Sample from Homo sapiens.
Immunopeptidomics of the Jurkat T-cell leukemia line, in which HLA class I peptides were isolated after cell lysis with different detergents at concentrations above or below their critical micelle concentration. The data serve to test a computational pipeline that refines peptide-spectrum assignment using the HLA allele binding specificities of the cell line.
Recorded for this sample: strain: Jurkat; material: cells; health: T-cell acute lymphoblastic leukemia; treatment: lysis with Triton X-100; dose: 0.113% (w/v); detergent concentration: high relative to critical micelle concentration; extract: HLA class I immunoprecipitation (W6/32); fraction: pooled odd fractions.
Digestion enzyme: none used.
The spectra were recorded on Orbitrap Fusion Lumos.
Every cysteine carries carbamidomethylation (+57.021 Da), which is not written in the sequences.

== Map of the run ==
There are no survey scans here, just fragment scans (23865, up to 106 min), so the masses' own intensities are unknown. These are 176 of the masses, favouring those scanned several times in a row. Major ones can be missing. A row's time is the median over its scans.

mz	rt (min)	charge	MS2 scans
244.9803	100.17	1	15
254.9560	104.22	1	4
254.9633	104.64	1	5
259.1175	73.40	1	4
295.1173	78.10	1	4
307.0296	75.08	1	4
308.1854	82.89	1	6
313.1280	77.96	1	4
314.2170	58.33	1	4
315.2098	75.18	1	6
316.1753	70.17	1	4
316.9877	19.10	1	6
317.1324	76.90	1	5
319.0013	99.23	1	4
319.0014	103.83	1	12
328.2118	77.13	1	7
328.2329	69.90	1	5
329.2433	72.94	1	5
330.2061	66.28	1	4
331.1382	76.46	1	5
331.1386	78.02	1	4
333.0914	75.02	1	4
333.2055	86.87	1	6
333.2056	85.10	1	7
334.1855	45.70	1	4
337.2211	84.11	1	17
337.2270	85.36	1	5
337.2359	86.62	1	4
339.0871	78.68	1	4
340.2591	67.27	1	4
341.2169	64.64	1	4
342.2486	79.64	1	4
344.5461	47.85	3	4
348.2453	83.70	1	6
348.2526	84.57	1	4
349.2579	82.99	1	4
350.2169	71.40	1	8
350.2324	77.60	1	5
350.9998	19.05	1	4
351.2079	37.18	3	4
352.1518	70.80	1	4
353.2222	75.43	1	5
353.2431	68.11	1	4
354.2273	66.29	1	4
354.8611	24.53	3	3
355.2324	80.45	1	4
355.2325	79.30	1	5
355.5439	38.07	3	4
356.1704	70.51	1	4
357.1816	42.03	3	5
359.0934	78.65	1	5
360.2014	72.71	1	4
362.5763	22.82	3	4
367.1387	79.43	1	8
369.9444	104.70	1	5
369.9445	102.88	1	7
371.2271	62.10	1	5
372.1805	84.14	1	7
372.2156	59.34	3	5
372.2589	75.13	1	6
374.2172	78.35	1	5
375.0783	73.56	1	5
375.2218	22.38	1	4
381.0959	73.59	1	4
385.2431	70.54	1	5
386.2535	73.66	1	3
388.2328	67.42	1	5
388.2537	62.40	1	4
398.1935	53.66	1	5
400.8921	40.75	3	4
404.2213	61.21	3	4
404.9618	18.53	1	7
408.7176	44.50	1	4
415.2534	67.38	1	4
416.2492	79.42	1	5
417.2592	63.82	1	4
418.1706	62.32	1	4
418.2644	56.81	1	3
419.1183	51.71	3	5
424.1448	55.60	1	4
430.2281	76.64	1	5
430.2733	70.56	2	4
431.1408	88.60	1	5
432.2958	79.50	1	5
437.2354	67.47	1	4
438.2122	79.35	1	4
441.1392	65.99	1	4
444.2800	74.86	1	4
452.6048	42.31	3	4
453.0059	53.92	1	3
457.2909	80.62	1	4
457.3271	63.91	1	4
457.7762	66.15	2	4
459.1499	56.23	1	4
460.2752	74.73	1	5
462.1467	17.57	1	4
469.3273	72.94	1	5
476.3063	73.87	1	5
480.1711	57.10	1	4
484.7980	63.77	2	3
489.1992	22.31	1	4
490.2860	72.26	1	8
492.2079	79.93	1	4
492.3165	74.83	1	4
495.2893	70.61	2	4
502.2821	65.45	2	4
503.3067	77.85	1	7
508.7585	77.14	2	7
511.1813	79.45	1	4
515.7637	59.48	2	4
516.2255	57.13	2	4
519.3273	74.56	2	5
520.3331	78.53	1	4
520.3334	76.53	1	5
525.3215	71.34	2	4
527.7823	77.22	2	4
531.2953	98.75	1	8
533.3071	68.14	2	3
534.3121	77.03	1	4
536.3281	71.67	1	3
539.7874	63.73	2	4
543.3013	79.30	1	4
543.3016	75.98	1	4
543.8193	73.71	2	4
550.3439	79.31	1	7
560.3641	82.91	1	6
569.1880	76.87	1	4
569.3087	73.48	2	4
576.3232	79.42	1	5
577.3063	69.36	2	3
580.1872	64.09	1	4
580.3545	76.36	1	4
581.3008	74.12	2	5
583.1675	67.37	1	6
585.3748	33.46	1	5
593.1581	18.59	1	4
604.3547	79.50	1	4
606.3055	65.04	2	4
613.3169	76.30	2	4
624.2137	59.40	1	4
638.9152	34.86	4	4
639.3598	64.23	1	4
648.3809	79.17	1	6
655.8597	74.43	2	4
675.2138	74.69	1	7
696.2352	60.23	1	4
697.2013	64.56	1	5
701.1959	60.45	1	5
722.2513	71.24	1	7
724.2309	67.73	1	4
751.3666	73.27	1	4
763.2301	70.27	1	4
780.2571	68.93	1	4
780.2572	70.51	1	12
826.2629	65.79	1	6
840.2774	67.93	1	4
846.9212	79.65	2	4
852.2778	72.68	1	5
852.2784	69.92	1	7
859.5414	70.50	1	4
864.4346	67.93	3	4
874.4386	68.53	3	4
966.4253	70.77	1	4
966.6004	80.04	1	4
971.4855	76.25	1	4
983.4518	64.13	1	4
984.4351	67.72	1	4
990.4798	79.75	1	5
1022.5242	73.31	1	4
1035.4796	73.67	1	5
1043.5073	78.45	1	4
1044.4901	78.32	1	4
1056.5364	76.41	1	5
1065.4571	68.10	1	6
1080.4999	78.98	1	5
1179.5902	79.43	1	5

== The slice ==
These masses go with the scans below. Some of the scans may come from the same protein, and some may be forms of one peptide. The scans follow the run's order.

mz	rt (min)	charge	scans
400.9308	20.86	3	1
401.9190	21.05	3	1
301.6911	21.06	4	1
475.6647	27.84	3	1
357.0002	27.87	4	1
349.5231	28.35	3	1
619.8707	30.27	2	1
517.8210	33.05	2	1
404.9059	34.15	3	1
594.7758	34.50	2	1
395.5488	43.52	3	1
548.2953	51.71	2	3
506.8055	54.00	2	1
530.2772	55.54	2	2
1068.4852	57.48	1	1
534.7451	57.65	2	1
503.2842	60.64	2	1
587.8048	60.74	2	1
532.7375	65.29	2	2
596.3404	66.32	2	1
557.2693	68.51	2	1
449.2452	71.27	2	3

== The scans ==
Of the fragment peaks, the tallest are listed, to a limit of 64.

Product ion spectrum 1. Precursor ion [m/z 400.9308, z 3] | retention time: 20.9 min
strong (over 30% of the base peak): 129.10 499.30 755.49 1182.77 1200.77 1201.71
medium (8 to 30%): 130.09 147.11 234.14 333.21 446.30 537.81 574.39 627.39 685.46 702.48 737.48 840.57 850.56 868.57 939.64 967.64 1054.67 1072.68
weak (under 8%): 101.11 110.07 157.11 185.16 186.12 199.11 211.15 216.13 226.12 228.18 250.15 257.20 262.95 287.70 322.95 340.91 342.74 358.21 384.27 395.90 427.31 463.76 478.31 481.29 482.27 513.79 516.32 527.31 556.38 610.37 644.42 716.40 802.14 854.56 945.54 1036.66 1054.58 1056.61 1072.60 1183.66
Fragment assignments:
- K immonium, 101.11
- y1-H2O, 129.10
- y1-NH3, 130.09
- y1, 147.11
- y2-H2O, 216.13
- a2, 228.18
- y2, 234.14
- b4(2+), 250.15
- internal KK, 257.20
- y5(2+), 287.70
- y3, 333.21
- y6-H2O(2+), 342.74
- b3, 384.27
- y4, 446.30
- b4-H2O, 481.29
- b4-NH3, 482.27
- b4, 499.30
- y5-H2O, 556.38
- y5, 574.39
- b5-NH3, 610.37
- b5, 627.39
- y6-NH3, 685.46
- y6, 702.48
- b6-H2O, 737.48
- b6, 755.49
- a7, 840.57
- b7-H2O, 850.56
- b7, 868.57
- a8, 939.64
- b8, 967.64
- b9-H2O, 1036.66
- b9, 1054.67
- p, 1200.77
Top hit: RVKDKKIVSK
Posterior probability: 0.99

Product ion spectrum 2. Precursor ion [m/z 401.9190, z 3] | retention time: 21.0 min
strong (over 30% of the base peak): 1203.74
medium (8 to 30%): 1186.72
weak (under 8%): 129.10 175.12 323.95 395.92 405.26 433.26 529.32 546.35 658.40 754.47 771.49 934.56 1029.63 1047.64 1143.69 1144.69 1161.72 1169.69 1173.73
Fragment assignments:
- y1, 175.12
- p-H2O(3+), 395.92
- a3, 405.26
- b3, 433.26
- y4-NH3, 529.32
- y4, 546.35
- b5, 658.40
- y6-NH3, 754.47
- y6, 771.49
- y7, 934.56
- b8, 1029.63
- y8, 1047.64
- p, 1203.74
Top hit: RLYPKSKRR
Posterior probability: 0.99

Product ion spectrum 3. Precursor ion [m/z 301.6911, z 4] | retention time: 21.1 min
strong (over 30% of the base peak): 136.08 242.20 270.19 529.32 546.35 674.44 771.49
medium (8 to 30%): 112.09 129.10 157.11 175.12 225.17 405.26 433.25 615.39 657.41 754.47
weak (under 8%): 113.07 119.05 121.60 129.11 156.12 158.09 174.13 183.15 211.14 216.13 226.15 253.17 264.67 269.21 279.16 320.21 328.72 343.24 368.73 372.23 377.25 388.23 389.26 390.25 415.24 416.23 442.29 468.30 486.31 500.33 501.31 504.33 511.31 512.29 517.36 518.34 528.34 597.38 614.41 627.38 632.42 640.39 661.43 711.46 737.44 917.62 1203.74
Same neutral mass as scan 2, at another charge and at about the same time. The peaks in common include that scan's b3, y1, y4 and y6.
Fragment assignments:
- R-NH3 immonium, 112.09
- a1, 129.11
- Y immonium, 136.08
- y1-H2O, 157.11
- y1-NH3, 158.09
- y1, 175.12
- internal KS, 216.13
- internal PK, 226.15
- a2, 242.20
- b2-NH3, 253.17
- y4-H2O(2+), 264.67
- b2, 270.19
- y5-H2O(2+), 328.72
- internal SKR, 372.23
- y6-H2O(2+), 377.25
- a3, 405.26
- b3-H2O, 415.24
- b3-NH3, 416.23
- b3, 433.25
- y3-NH3, 442.29
- internal KSKR, 500.33
- b4-H2O, 512.29
- y4-H2O, 528.34
- y4-NH3, 529.32
- y4, 546.35
- internal PKSKR, 597.38
- b5-H2O, 640.39
- y5-NH3, 657.41
- y5, 674.44
- y6-NH3, 754.47
- y6, 771.49
- p, 1203.74
Top hit: RLYPKSKRR
Posterior probability: 0.99

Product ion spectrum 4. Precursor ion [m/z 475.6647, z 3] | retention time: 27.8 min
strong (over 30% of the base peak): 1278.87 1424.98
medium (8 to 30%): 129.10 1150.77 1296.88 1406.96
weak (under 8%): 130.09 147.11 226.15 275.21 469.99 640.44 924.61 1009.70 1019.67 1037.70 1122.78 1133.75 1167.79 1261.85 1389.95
Fragment assignments:
- y1-H2O, 129.10
- y1-NH3, 130.09
- y1, 147.11
- y2, 275.21
- p-NH3(3+), 469.99
- b7, 924.61
- a8, 1009.70
- b8-H2O, 1019.67
- b8, 1037.70
- a9, 1122.78
- b9-NH3, 1133.75
- b9, 1150.77
- b10-NH3, 1261.85
- b10, 1278.87
- p, 1424.98
Top hit: RIRKLEKLIKK
Posterior probability: 0.90

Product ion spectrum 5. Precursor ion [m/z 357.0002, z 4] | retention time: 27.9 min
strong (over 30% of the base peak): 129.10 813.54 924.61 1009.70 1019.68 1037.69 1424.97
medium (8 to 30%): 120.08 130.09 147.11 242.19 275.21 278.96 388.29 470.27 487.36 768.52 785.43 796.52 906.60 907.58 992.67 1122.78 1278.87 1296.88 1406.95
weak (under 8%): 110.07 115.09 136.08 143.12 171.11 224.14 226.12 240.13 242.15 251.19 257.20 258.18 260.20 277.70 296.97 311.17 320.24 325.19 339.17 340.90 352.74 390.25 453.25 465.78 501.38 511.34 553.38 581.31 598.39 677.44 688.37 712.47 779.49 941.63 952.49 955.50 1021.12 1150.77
Same neutral mass as scan 4, in a different charge state and at about the same time. Shared peaks include scan 4's b7, b8, b9, b10, y1 and y2.
Fragment assignments:
- y1-H2O, 129.10
- y1-NH3, 130.09
- y1, 147.11
- y4(2+), 251.19
- y2-H2O, 257.20
- y2-NH3, 258.18
- y2, 275.21
- b4(2+), 277.70
- p-NH3(4+), 352.74
- y3, 388.29
- b6-NH3(2+), 390.25
- y4, 501.38
- a6, 768.52
- b6-NH3, 779.49
- b6, 796.52
- b7-H2O, 906.60
- b7-NH3, 907.58
- b7, 924.61
- a8, 1009.70
- b8-H2O, 1019.68
- b8, 1037.69
- a9, 1122.78
- b9, 1150.77
- b10, 1278.87
- p, 1424.97
Top hit: RIRKLEKLIKK
Posterior probability: 0.99

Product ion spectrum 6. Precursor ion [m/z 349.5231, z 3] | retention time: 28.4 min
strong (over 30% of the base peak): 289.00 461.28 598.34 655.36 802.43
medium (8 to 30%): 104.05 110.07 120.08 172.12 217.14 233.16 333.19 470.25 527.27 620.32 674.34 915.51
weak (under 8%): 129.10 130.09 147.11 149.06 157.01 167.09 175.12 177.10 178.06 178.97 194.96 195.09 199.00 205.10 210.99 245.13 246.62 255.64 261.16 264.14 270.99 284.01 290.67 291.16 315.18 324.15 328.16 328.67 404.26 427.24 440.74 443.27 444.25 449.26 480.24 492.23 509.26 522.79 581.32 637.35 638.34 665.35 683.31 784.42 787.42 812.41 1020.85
Fragment assignments:
- M immonium, 104.05
- H immonium, 110.07
- F immonium, 120.08
- y1-H2O, 129.10
- y1-NH3, 130.09
- y1, 147.11
- internal GH-CO, 167.09
- internal FG-CO, 177.10
- internal GH, 195.09
- internal FG, 205.10
- a2, 217.14
- internal LF-CO, 233.16
- b2, 245.13
- internal LF, 261.16
- y5-H2O(2+), 290.67
- y5-NH3(2+), 291.16
- internal GTR, 315.18
- y3, 404.26
- y4-H2O, 443.27
- y4-NH3, 444.25
- y8-H2O(2+), 449.26
- y4, 461.28
- y5-NH3, 581.32
- y5, 598.34
- y6-H2O, 637.35
- y6-NH3, 638.34
- y6, 655.36
- y7-H2O, 784.42
- y7, 802.43
- y8, 915.51
Top hit: MLFGHGTRK
Posterior probability: 0.99

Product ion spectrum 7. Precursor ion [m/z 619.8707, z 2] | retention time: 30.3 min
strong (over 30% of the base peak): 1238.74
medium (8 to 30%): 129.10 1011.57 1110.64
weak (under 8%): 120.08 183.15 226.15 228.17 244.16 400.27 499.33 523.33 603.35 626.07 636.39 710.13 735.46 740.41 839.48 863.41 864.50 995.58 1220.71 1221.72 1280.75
Fragment assignments:
- F immonium, 120.08
- y1-H2O, 129.10
- y2-H2O, 226.15
- b2, 228.17
- y2, 244.16
- y3, 400.27
- y4, 499.33
- b5, 603.35
- y5, 636.39
- y6, 735.46
- b6, 740.41
- b7, 839.48
- y7, 864.50
- b8, 995.58
- y8, 1011.57
- y9, 1110.64
- p, 1238.74
Top hit: KVFEVHVRPK
Posterior probability: 0.99

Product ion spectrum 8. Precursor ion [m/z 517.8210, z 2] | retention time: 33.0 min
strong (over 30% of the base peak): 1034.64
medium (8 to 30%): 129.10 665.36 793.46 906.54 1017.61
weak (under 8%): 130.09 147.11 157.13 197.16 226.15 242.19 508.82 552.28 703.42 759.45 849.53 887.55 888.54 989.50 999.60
Fragment assignments:
- y1-H2O, 129.10
- y1-NH3, 130.09
- y1, 147.11
- b2, 242.19
- p-H2O(2+), 508.82
- y6, 552.28
- y7, 665.36
- y8, 793.46
- y9, 906.54
- p, 1034.64
Top hit: KIKLGGFGSK
Posterior probability: 0.85
Lower-ranked matches: KIKLYNQK (0.15)
The evidence is split between these peptides.

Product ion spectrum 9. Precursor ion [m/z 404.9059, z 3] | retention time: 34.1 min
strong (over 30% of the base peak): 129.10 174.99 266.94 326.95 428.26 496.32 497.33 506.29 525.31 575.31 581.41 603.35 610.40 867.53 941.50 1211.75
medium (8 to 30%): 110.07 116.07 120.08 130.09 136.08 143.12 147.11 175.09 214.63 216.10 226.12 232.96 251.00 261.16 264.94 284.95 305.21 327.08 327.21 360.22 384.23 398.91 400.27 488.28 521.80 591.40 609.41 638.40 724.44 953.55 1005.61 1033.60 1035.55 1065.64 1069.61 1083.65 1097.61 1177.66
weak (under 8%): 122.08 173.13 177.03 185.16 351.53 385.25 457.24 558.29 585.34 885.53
Fragment assignments:
- y1-H2O, 129.10
- y1-NH3, 130.09
- a2, 143.12
- y1, 147.11
- b4(2+), 214.63
- y2, 261.16
- b3, 327.21
- y3, 360.22
- a4, 400.27
- b4, 428.26
- y4, 488.28
- y9(2+), 521.80
- b5, 525.31
- y5-NH3, 558.29
- y5, 575.31
- a6, 610.40
- b6, 638.40
Top hit: AVRTPLSQVNK
Posterior probability: 0.99

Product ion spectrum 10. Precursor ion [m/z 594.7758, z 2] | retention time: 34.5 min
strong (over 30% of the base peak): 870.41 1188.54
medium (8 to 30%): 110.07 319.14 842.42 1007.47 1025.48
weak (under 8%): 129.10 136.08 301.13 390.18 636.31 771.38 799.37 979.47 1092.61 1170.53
Fragment assignments:
- H immonium, 110.07
- Y immonium, 136.08
- y2-H2O, 301.13
- y2, 319.14
- y3, 390.18
- b6, 636.31
- a7, 771.38
- b7, 799.37
- a8, 842.42
- b8, 870.41
- a9, 979.47
- b9, 1007.47
- p, 1188.54
Top hit: RTYASGYAHY
Posterior probability: 0.90

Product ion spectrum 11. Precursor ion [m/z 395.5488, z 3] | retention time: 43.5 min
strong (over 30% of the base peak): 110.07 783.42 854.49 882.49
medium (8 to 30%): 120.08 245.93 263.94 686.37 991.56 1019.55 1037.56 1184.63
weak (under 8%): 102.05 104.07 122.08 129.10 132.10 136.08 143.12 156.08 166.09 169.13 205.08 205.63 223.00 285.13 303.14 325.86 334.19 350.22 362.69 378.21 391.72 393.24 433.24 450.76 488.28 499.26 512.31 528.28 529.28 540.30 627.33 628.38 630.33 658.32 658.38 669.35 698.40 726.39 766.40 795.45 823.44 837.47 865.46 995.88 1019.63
Fragment assignments:
- E immonium, 102.05
- H immonium, 110.07
- F immonium, 120.08
- y1, 166.09
- b3(2+), 205.63
- y2-H2O, 285.13
- y2, 303.14
- internal PVH, 334.19
- b3-NH3, 393.24
- b7-NH3(2+), 433.24
- y4, 499.26
- b4-NH3, 540.30
- internal PRFEP, 627.33
- a5, 658.38
- b5-NH3, 669.35
- b5, 686.37
- internal PRFEPV, 726.39
- b6-NH3, 766.40
- b6, 783.42
- a7, 854.49
- b7-NH3, 865.46
- b7, 882.49
- a8, 991.56
- b8, 1019.55
- p, 1184.63
Top hit: RPRFEPVHF
Posterior probability: 0.99

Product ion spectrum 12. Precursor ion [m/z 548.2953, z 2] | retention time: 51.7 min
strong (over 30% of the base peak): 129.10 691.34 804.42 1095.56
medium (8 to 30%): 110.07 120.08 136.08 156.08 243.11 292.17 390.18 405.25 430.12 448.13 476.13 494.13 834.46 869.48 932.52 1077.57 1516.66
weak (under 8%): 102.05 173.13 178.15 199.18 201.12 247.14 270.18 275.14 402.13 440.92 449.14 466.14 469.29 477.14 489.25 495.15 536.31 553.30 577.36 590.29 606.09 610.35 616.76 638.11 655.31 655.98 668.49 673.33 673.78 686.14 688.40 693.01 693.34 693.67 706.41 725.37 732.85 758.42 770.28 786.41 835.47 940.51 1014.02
Fragment assignments:
- H immonium, 110.07
- F immonium, 120.08
- Y immonium, 136.08
- y1, 156.08
- internal TV-CO, 173.13
- internal TV, 201.12
- y2, 243.11
- internal VF, 247.14
- b2-NH3, 275.14
- b2, 292.17
- y3, 390.18
- b3, 405.25
- y4, 489.25
- y5, 590.29
- y6-H2O, 673.33
- b6-H2O, 688.40
- y6, 691.34
- b6, 706.41
- y7-H2O, 786.41
- y7, 804.42
- b7-H2O, 835.47
- y8, 932.52
- b8, 940.51
Top hit: YKITTVFSH
Posterior probability: 0.99

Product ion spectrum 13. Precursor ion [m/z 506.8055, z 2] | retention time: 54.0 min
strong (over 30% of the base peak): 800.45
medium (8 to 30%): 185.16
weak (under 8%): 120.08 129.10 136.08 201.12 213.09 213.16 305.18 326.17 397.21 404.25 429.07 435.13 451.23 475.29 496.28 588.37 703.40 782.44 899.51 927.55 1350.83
Fragment assignments:
- y1-H2O, 129.10
- a2, 185.16
- internal PD, 213.09
- b2, 213.16
- y3, 305.18
- internal PDI, 326.17
- internal PDIA, 397.21
- y4, 404.25
- y5, 475.29
- internal PDIAV, 496.28
- y6, 588.37
- y7, 703.40
- y8-H2O, 782.44
- y8, 800.45
- y9, 899.51
Top hit: IVPDIAVGTK
Posterior probability: 0.99

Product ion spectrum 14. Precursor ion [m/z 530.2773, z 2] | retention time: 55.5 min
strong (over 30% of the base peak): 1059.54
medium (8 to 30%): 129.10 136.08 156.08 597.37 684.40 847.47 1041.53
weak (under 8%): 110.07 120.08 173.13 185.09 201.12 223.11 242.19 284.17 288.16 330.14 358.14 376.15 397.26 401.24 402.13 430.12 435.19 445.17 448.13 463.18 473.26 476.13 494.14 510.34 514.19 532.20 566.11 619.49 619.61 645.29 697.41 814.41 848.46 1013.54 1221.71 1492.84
Fragment assignments:
- H immonium, 110.07
- Y immonium, 136.08
- y1, 156.08
- a2, 185.09
- y2, 284.17
- internal SSI, 288.16
- b3-H2O, 358.14
- b3, 376.15
- y3, 397.26
- internal SSIL, 401.24
- a4, 435.19
- b4-H2O, 445.17
- b4, 463.18
- y4, 510.34
- b5-H2O, 532.20
- y5, 597.37
- b6-H2O, 645.29
- y6, 684.40
- y7, 847.47
- p, 1059.54
Top hit: [-17.0265]-QTYSSILKH
Posterior probability: 0.99

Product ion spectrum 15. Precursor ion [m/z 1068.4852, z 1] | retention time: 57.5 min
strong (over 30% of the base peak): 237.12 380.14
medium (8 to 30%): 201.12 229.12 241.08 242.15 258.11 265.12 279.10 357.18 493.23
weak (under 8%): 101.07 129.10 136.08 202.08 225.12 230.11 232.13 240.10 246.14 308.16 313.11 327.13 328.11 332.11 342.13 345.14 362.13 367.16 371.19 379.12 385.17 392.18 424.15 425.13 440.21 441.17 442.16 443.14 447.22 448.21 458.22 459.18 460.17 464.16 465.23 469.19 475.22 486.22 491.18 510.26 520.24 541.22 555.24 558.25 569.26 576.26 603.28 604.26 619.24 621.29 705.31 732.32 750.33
Fragment assignments:
- Q immonium, 101.07
- Y immonium, 136.08
- internal DL-CO, 201.12
- internal SN, 202.08
- internal DL, 229.12
- internal QE-CO, 230.11
- y2, 232.13
- a2, 237.12
- internal QE-H2O, 240.10
- internal LQ, 242.15
- internal QE, 258.11
- b2, 265.12
- internal YD, 279.10
- internal QES-H2O, 327.13
- internal QES, 345.14
- internal DLQ, 357.18
- internal LQE, 371.19
- b3, 380.14
- internal YDL, 392.18
- y4, 448.21
- internal LQES, 458.22
- internal QESN, 459.18
- a4, 465.23
- b4-H2O, 475.22
- internal DLQE, 486.22
- b4, 493.23
- internal YDLQ, 520.24
- y5-H2O, 558.25
- y5, 576.26
- b5-H2O, 603.28
- b5-NH3, 604.26
- b5, 621.29
- b6-H2O, 732.32
- b6, 750.33
Top hit: TYDLQESNV
Posterior probability: 0.95

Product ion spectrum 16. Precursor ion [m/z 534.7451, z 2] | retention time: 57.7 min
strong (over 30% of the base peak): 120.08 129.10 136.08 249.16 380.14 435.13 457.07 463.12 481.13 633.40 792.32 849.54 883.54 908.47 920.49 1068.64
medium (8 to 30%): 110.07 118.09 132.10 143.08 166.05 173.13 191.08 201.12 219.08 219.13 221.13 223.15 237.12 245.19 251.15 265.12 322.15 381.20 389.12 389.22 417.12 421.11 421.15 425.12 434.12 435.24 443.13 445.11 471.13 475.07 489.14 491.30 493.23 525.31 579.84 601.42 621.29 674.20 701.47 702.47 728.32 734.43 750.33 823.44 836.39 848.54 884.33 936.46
The same neutral mass as scan 15, at another charge and at about the same time. The peaks in common include scan 15's b2, b3, b4, b5 and b6.
Fragment assignments:
- y1, 118.09
- Y immonium, 136.08
- a2, 237.12
- b2, 265.12
- b3, 380.14
- b4, 493.23
- b5, 621.29
- b6, 750.33
Top hit: TYDLQESNV
Posterior probability: 0.85
Lower-ranked matches: anything else (0.15)
Probably co-isolated: SPHIPYKLL (2+), giving y1 132.10, y2 245.19, b3 322.15, b4 435.24, y5 633.40, b7 823.44, y7 883.54

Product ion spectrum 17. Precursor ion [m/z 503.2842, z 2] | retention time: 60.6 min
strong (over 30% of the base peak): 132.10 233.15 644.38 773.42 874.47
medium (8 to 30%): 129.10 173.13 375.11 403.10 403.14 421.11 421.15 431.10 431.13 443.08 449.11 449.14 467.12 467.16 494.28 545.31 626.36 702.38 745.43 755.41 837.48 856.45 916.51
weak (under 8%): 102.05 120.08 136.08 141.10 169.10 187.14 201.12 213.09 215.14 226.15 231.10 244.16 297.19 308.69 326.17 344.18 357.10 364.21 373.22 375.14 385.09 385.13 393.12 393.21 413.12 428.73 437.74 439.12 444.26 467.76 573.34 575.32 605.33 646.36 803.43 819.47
Fragment assignments:
- E immonium, 102.05
- F immonium, 120.08
- y1, 132.10
- a2, 141.10
- b2, 169.10
- internal TV-CO, 173.13
- internal TV, 201.12
- internal ET-H2O, 213.09
- y2-H2O, 215.14
- internal PK, 226.15
- internal ET, 231.10
- y2, 233.15
- b3, 297.19
- y3-H2O, 344.18
- b8-H2O(2+), 428.73
- b8(2+), 437.74
- b4, 444.26
- y8(2+), 467.76
- p-H2O(2+), 494.28
- b5, 545.31
- internal PKFTV, 573.34
- b6-H2O, 626.36
- b6, 644.38
- internal PKFTVE, 702.38
- a7, 745.43
- b7-H2O, 755.41
- b7, 773.42
- y7-H2O, 819.47
- y7, 837.48
- b8-H2O, 856.45
- b8, 874.47
- y8-H2O, 916.51
Top hit: APKFTVETL
Posterior probability: 0.99

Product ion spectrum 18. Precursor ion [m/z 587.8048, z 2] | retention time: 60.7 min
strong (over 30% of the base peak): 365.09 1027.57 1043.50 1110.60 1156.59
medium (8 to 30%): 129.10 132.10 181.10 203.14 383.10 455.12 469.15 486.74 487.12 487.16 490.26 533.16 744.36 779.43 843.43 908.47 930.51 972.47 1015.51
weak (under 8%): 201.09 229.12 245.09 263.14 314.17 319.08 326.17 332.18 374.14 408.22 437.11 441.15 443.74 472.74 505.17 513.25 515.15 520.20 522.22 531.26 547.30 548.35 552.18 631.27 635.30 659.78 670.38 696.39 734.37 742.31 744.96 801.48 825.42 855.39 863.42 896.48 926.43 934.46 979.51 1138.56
Fragment assignments:
- y1, 132.10
- b2-CH4SO, 181.10
- y2, 203.14
- b2, 245.09
- y3-H2O, 314.17
- y3, 332.18
- b3, 374.14
- b8(2+), 486.74
- b9-H2O(2+), 513.25
- b5, 631.27
- internal PEEKLV, 696.39
- b6, 744.36
- b7-CH4SO, 779.43
- y7, 801.48
- b7-H2O, 825.42
- b7, 843.43
- b8-CH4SO, 908.47
- y8, 930.51
- b8, 972.47
- b9-CH4SO, 979.51
- a9, 1015.51
- y9, 1027.57
- b9, 1043.50
Top hit: M[+15.9949]PEEKLVEAL
Posterior probability: 0.99

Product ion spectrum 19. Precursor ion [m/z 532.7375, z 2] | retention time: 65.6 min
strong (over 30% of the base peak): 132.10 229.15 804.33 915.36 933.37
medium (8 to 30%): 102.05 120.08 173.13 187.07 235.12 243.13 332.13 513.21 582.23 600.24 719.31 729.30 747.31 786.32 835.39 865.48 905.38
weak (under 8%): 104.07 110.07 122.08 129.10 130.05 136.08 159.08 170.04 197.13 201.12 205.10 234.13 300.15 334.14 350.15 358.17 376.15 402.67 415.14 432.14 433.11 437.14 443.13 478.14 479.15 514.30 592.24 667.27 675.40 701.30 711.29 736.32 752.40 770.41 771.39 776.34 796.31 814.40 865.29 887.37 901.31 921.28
Fragment assignments:
- E immonium, 102.05
- H immonium, 110.07
- F immonium, 120.08
- y1, 132.10
- Y immonium, 136.08
- internal GE-CO, 159.08
- internal GE, 187.07
- internal FG, 205.10
- b2, 235.12
- y2-H2O, 243.13
- y3-H2O, 300.15
- b3-H2O, 332.13
- internal FGE, 334.14
- b3, 350.15
- internal PDY, 376.15
- b7(2+), 402.67
- b4, 513.21
- b5-H2O, 582.23
- b5, 600.24
- internal PDYSFG, 667.27
- a6, 719.31
- b6-H2O, 729.30
- b6, 747.31
- a7, 776.34
- b7-H2O, 786.32
- b7, 804.33
- a8, 905.38
- b8-H2O, 915.36
- b8, 933.37
Top hit: HPDYSFGEL
Posterior probability: 0.99

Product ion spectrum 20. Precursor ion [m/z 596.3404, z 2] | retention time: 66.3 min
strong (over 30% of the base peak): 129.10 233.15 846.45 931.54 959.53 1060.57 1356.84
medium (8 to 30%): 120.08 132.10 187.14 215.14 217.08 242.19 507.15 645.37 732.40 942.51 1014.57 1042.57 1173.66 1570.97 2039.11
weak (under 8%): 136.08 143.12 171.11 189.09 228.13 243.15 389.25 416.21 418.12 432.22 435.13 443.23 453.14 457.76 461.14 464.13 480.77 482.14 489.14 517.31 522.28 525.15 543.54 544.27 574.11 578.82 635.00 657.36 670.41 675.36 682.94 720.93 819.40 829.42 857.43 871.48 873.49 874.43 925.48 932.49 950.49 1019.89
Fragment assignments:
- F immonium, 120.08
- y1, 132.10
- y2-H2O, 215.14
- internal NL, 228.13
- y2, 233.15
- b2, 242.19
- b3, 389.25
- internal SNLT, 416.21
- b4, 517.31
- b10-NH3(2+), 522.28
- b6, 645.37
- y7-H2O, 657.36
- y7, 675.36
- b7, 732.40
- b8-NH3, 829.42
- b8, 846.45
- a9, 931.54
- y9-H2O, 932.49
- b9-NH3, 942.51
- y9, 950.49
- b9, 959.53
- b10-H2O, 1042.57
- b10, 1060.57
Top hit: LKFQGASNLTL
Posterior probability: 0.99

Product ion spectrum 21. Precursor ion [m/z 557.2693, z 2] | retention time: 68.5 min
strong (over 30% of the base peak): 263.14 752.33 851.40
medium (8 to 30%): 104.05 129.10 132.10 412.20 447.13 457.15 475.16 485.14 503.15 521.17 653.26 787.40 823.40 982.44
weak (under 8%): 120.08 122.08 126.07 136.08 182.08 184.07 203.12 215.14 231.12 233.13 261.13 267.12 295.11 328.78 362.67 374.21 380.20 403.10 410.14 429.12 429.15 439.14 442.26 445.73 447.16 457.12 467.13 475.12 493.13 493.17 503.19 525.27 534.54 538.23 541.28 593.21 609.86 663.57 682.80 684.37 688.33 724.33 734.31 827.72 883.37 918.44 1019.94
Fragment assignments:
- M immonium, 104.05
- F immonium, 120.08
- y1, 132.10
- internal VM-CO, 203.12
- internal VM, 231.12
- y2, 263.14
- a2, 267.12
- b2, 295.11
- b3, 410.14
- internal KDVV, 442.26
- p-CH4SO(2+), 525.27
- b4, 538.23
- b5, 653.26
- b6-CH4SO, 688.33
- a6, 724.33
- b6-H2O, 734.31
- b6, 752.33
- b7-CH4SO, 787.40
- a7, 823.40
- b7, 851.40
- b8-CH4SO, 918.44
- b8, 982.44
Top hit: M[+15.9949]FDKDVVML
Posterior probability: 0.99

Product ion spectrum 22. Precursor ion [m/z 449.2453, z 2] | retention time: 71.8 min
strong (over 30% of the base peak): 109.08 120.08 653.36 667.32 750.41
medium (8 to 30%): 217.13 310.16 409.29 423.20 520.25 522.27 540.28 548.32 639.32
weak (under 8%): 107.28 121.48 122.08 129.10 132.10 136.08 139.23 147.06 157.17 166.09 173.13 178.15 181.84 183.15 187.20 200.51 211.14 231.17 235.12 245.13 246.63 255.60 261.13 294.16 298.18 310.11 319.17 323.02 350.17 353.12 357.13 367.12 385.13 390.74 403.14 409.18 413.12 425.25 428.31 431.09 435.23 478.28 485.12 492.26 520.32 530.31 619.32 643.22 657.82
Fragment assignments:
- F immonium, 120.08
- y1, 132.10
- internal PL-CO, 183.15
- internal PL, 211.14
- a2, 217.13
- y2, 231.17
- b2, 245.13
- internal GHV, 294.16
- internal DGH, 310.11
- internal DGHV, 409.18
- internal LDGH, 423.20
- y4, 425.25
- internal PLDGH, 520.25
- y5-H2O, 522.27
- y5, 540.28
- internal PLDGHV, 619.32
- a6, 639.32
- y6, 653.36
- b6, 667.32
- y7, 750.41
Top hit: FPLDGHVL
Posterior probability: 0.99

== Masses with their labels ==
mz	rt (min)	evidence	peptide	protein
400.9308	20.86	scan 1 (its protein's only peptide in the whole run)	RVKDKKIVSK	HOXD13 (rests on one peptide)
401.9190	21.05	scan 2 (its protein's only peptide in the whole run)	RLYPKSKRR	SAMD9 (rests on one peptide)
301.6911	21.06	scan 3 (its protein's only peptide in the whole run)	RLYPKSKRR	SAMD9 (rests on one peptide)
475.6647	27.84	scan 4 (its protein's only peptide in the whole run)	RIRKLEKLIKK	VPS53 (rests on one peptide)
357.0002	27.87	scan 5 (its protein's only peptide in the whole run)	RIRKLEKLIKK	VPS53 (rests on one peptide)
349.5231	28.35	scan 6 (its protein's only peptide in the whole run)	MLFGHGTRK	RSAD1 (rests on one peptide)
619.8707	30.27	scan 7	KVFEVHVRPK	ICAM2
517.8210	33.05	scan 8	KIKLGGFGSK	CHD4
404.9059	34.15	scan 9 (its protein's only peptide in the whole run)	AVRTPLSQVNK	CIT (rests on one peptide)
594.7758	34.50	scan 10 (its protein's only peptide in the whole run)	RTYASGYAHY	ZNF330 (rests on one peptide)
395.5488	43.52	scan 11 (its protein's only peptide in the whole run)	RPRFEPVHF	NKRF (rests on one peptide)
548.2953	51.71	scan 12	YKITTVFSH	RPS27 (or a close relative)
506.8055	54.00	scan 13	IVPDIAVGTK	PTBP1
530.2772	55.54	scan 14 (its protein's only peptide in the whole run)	[-17.0265]-QTYSSILKH	MAPK6 (rests on one peptide)
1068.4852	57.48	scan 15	TYDLQESNV	SEPTIN6 (or a close relative)
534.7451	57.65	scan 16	TYDLQESNV	SEPTIN6 (or a close relative)
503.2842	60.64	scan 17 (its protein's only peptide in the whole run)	APKFTVETL	ABTB3 (rests on one peptide)
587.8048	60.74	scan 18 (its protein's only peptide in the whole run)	M[+15.9949]PEEKLVEAL	NUDT16L1 (rests on one peptide)
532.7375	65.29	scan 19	HPDYSFGEL	PBRM1
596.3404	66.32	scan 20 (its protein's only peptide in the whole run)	LKFQGASNLTL	DDX18 (rests on one peptide)
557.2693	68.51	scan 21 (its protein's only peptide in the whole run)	M[+15.9949]FDKDVVML	UBR2 (rests on one peptide)
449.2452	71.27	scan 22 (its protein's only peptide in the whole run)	FPLDGHVL	ZYX (rests on one peptide)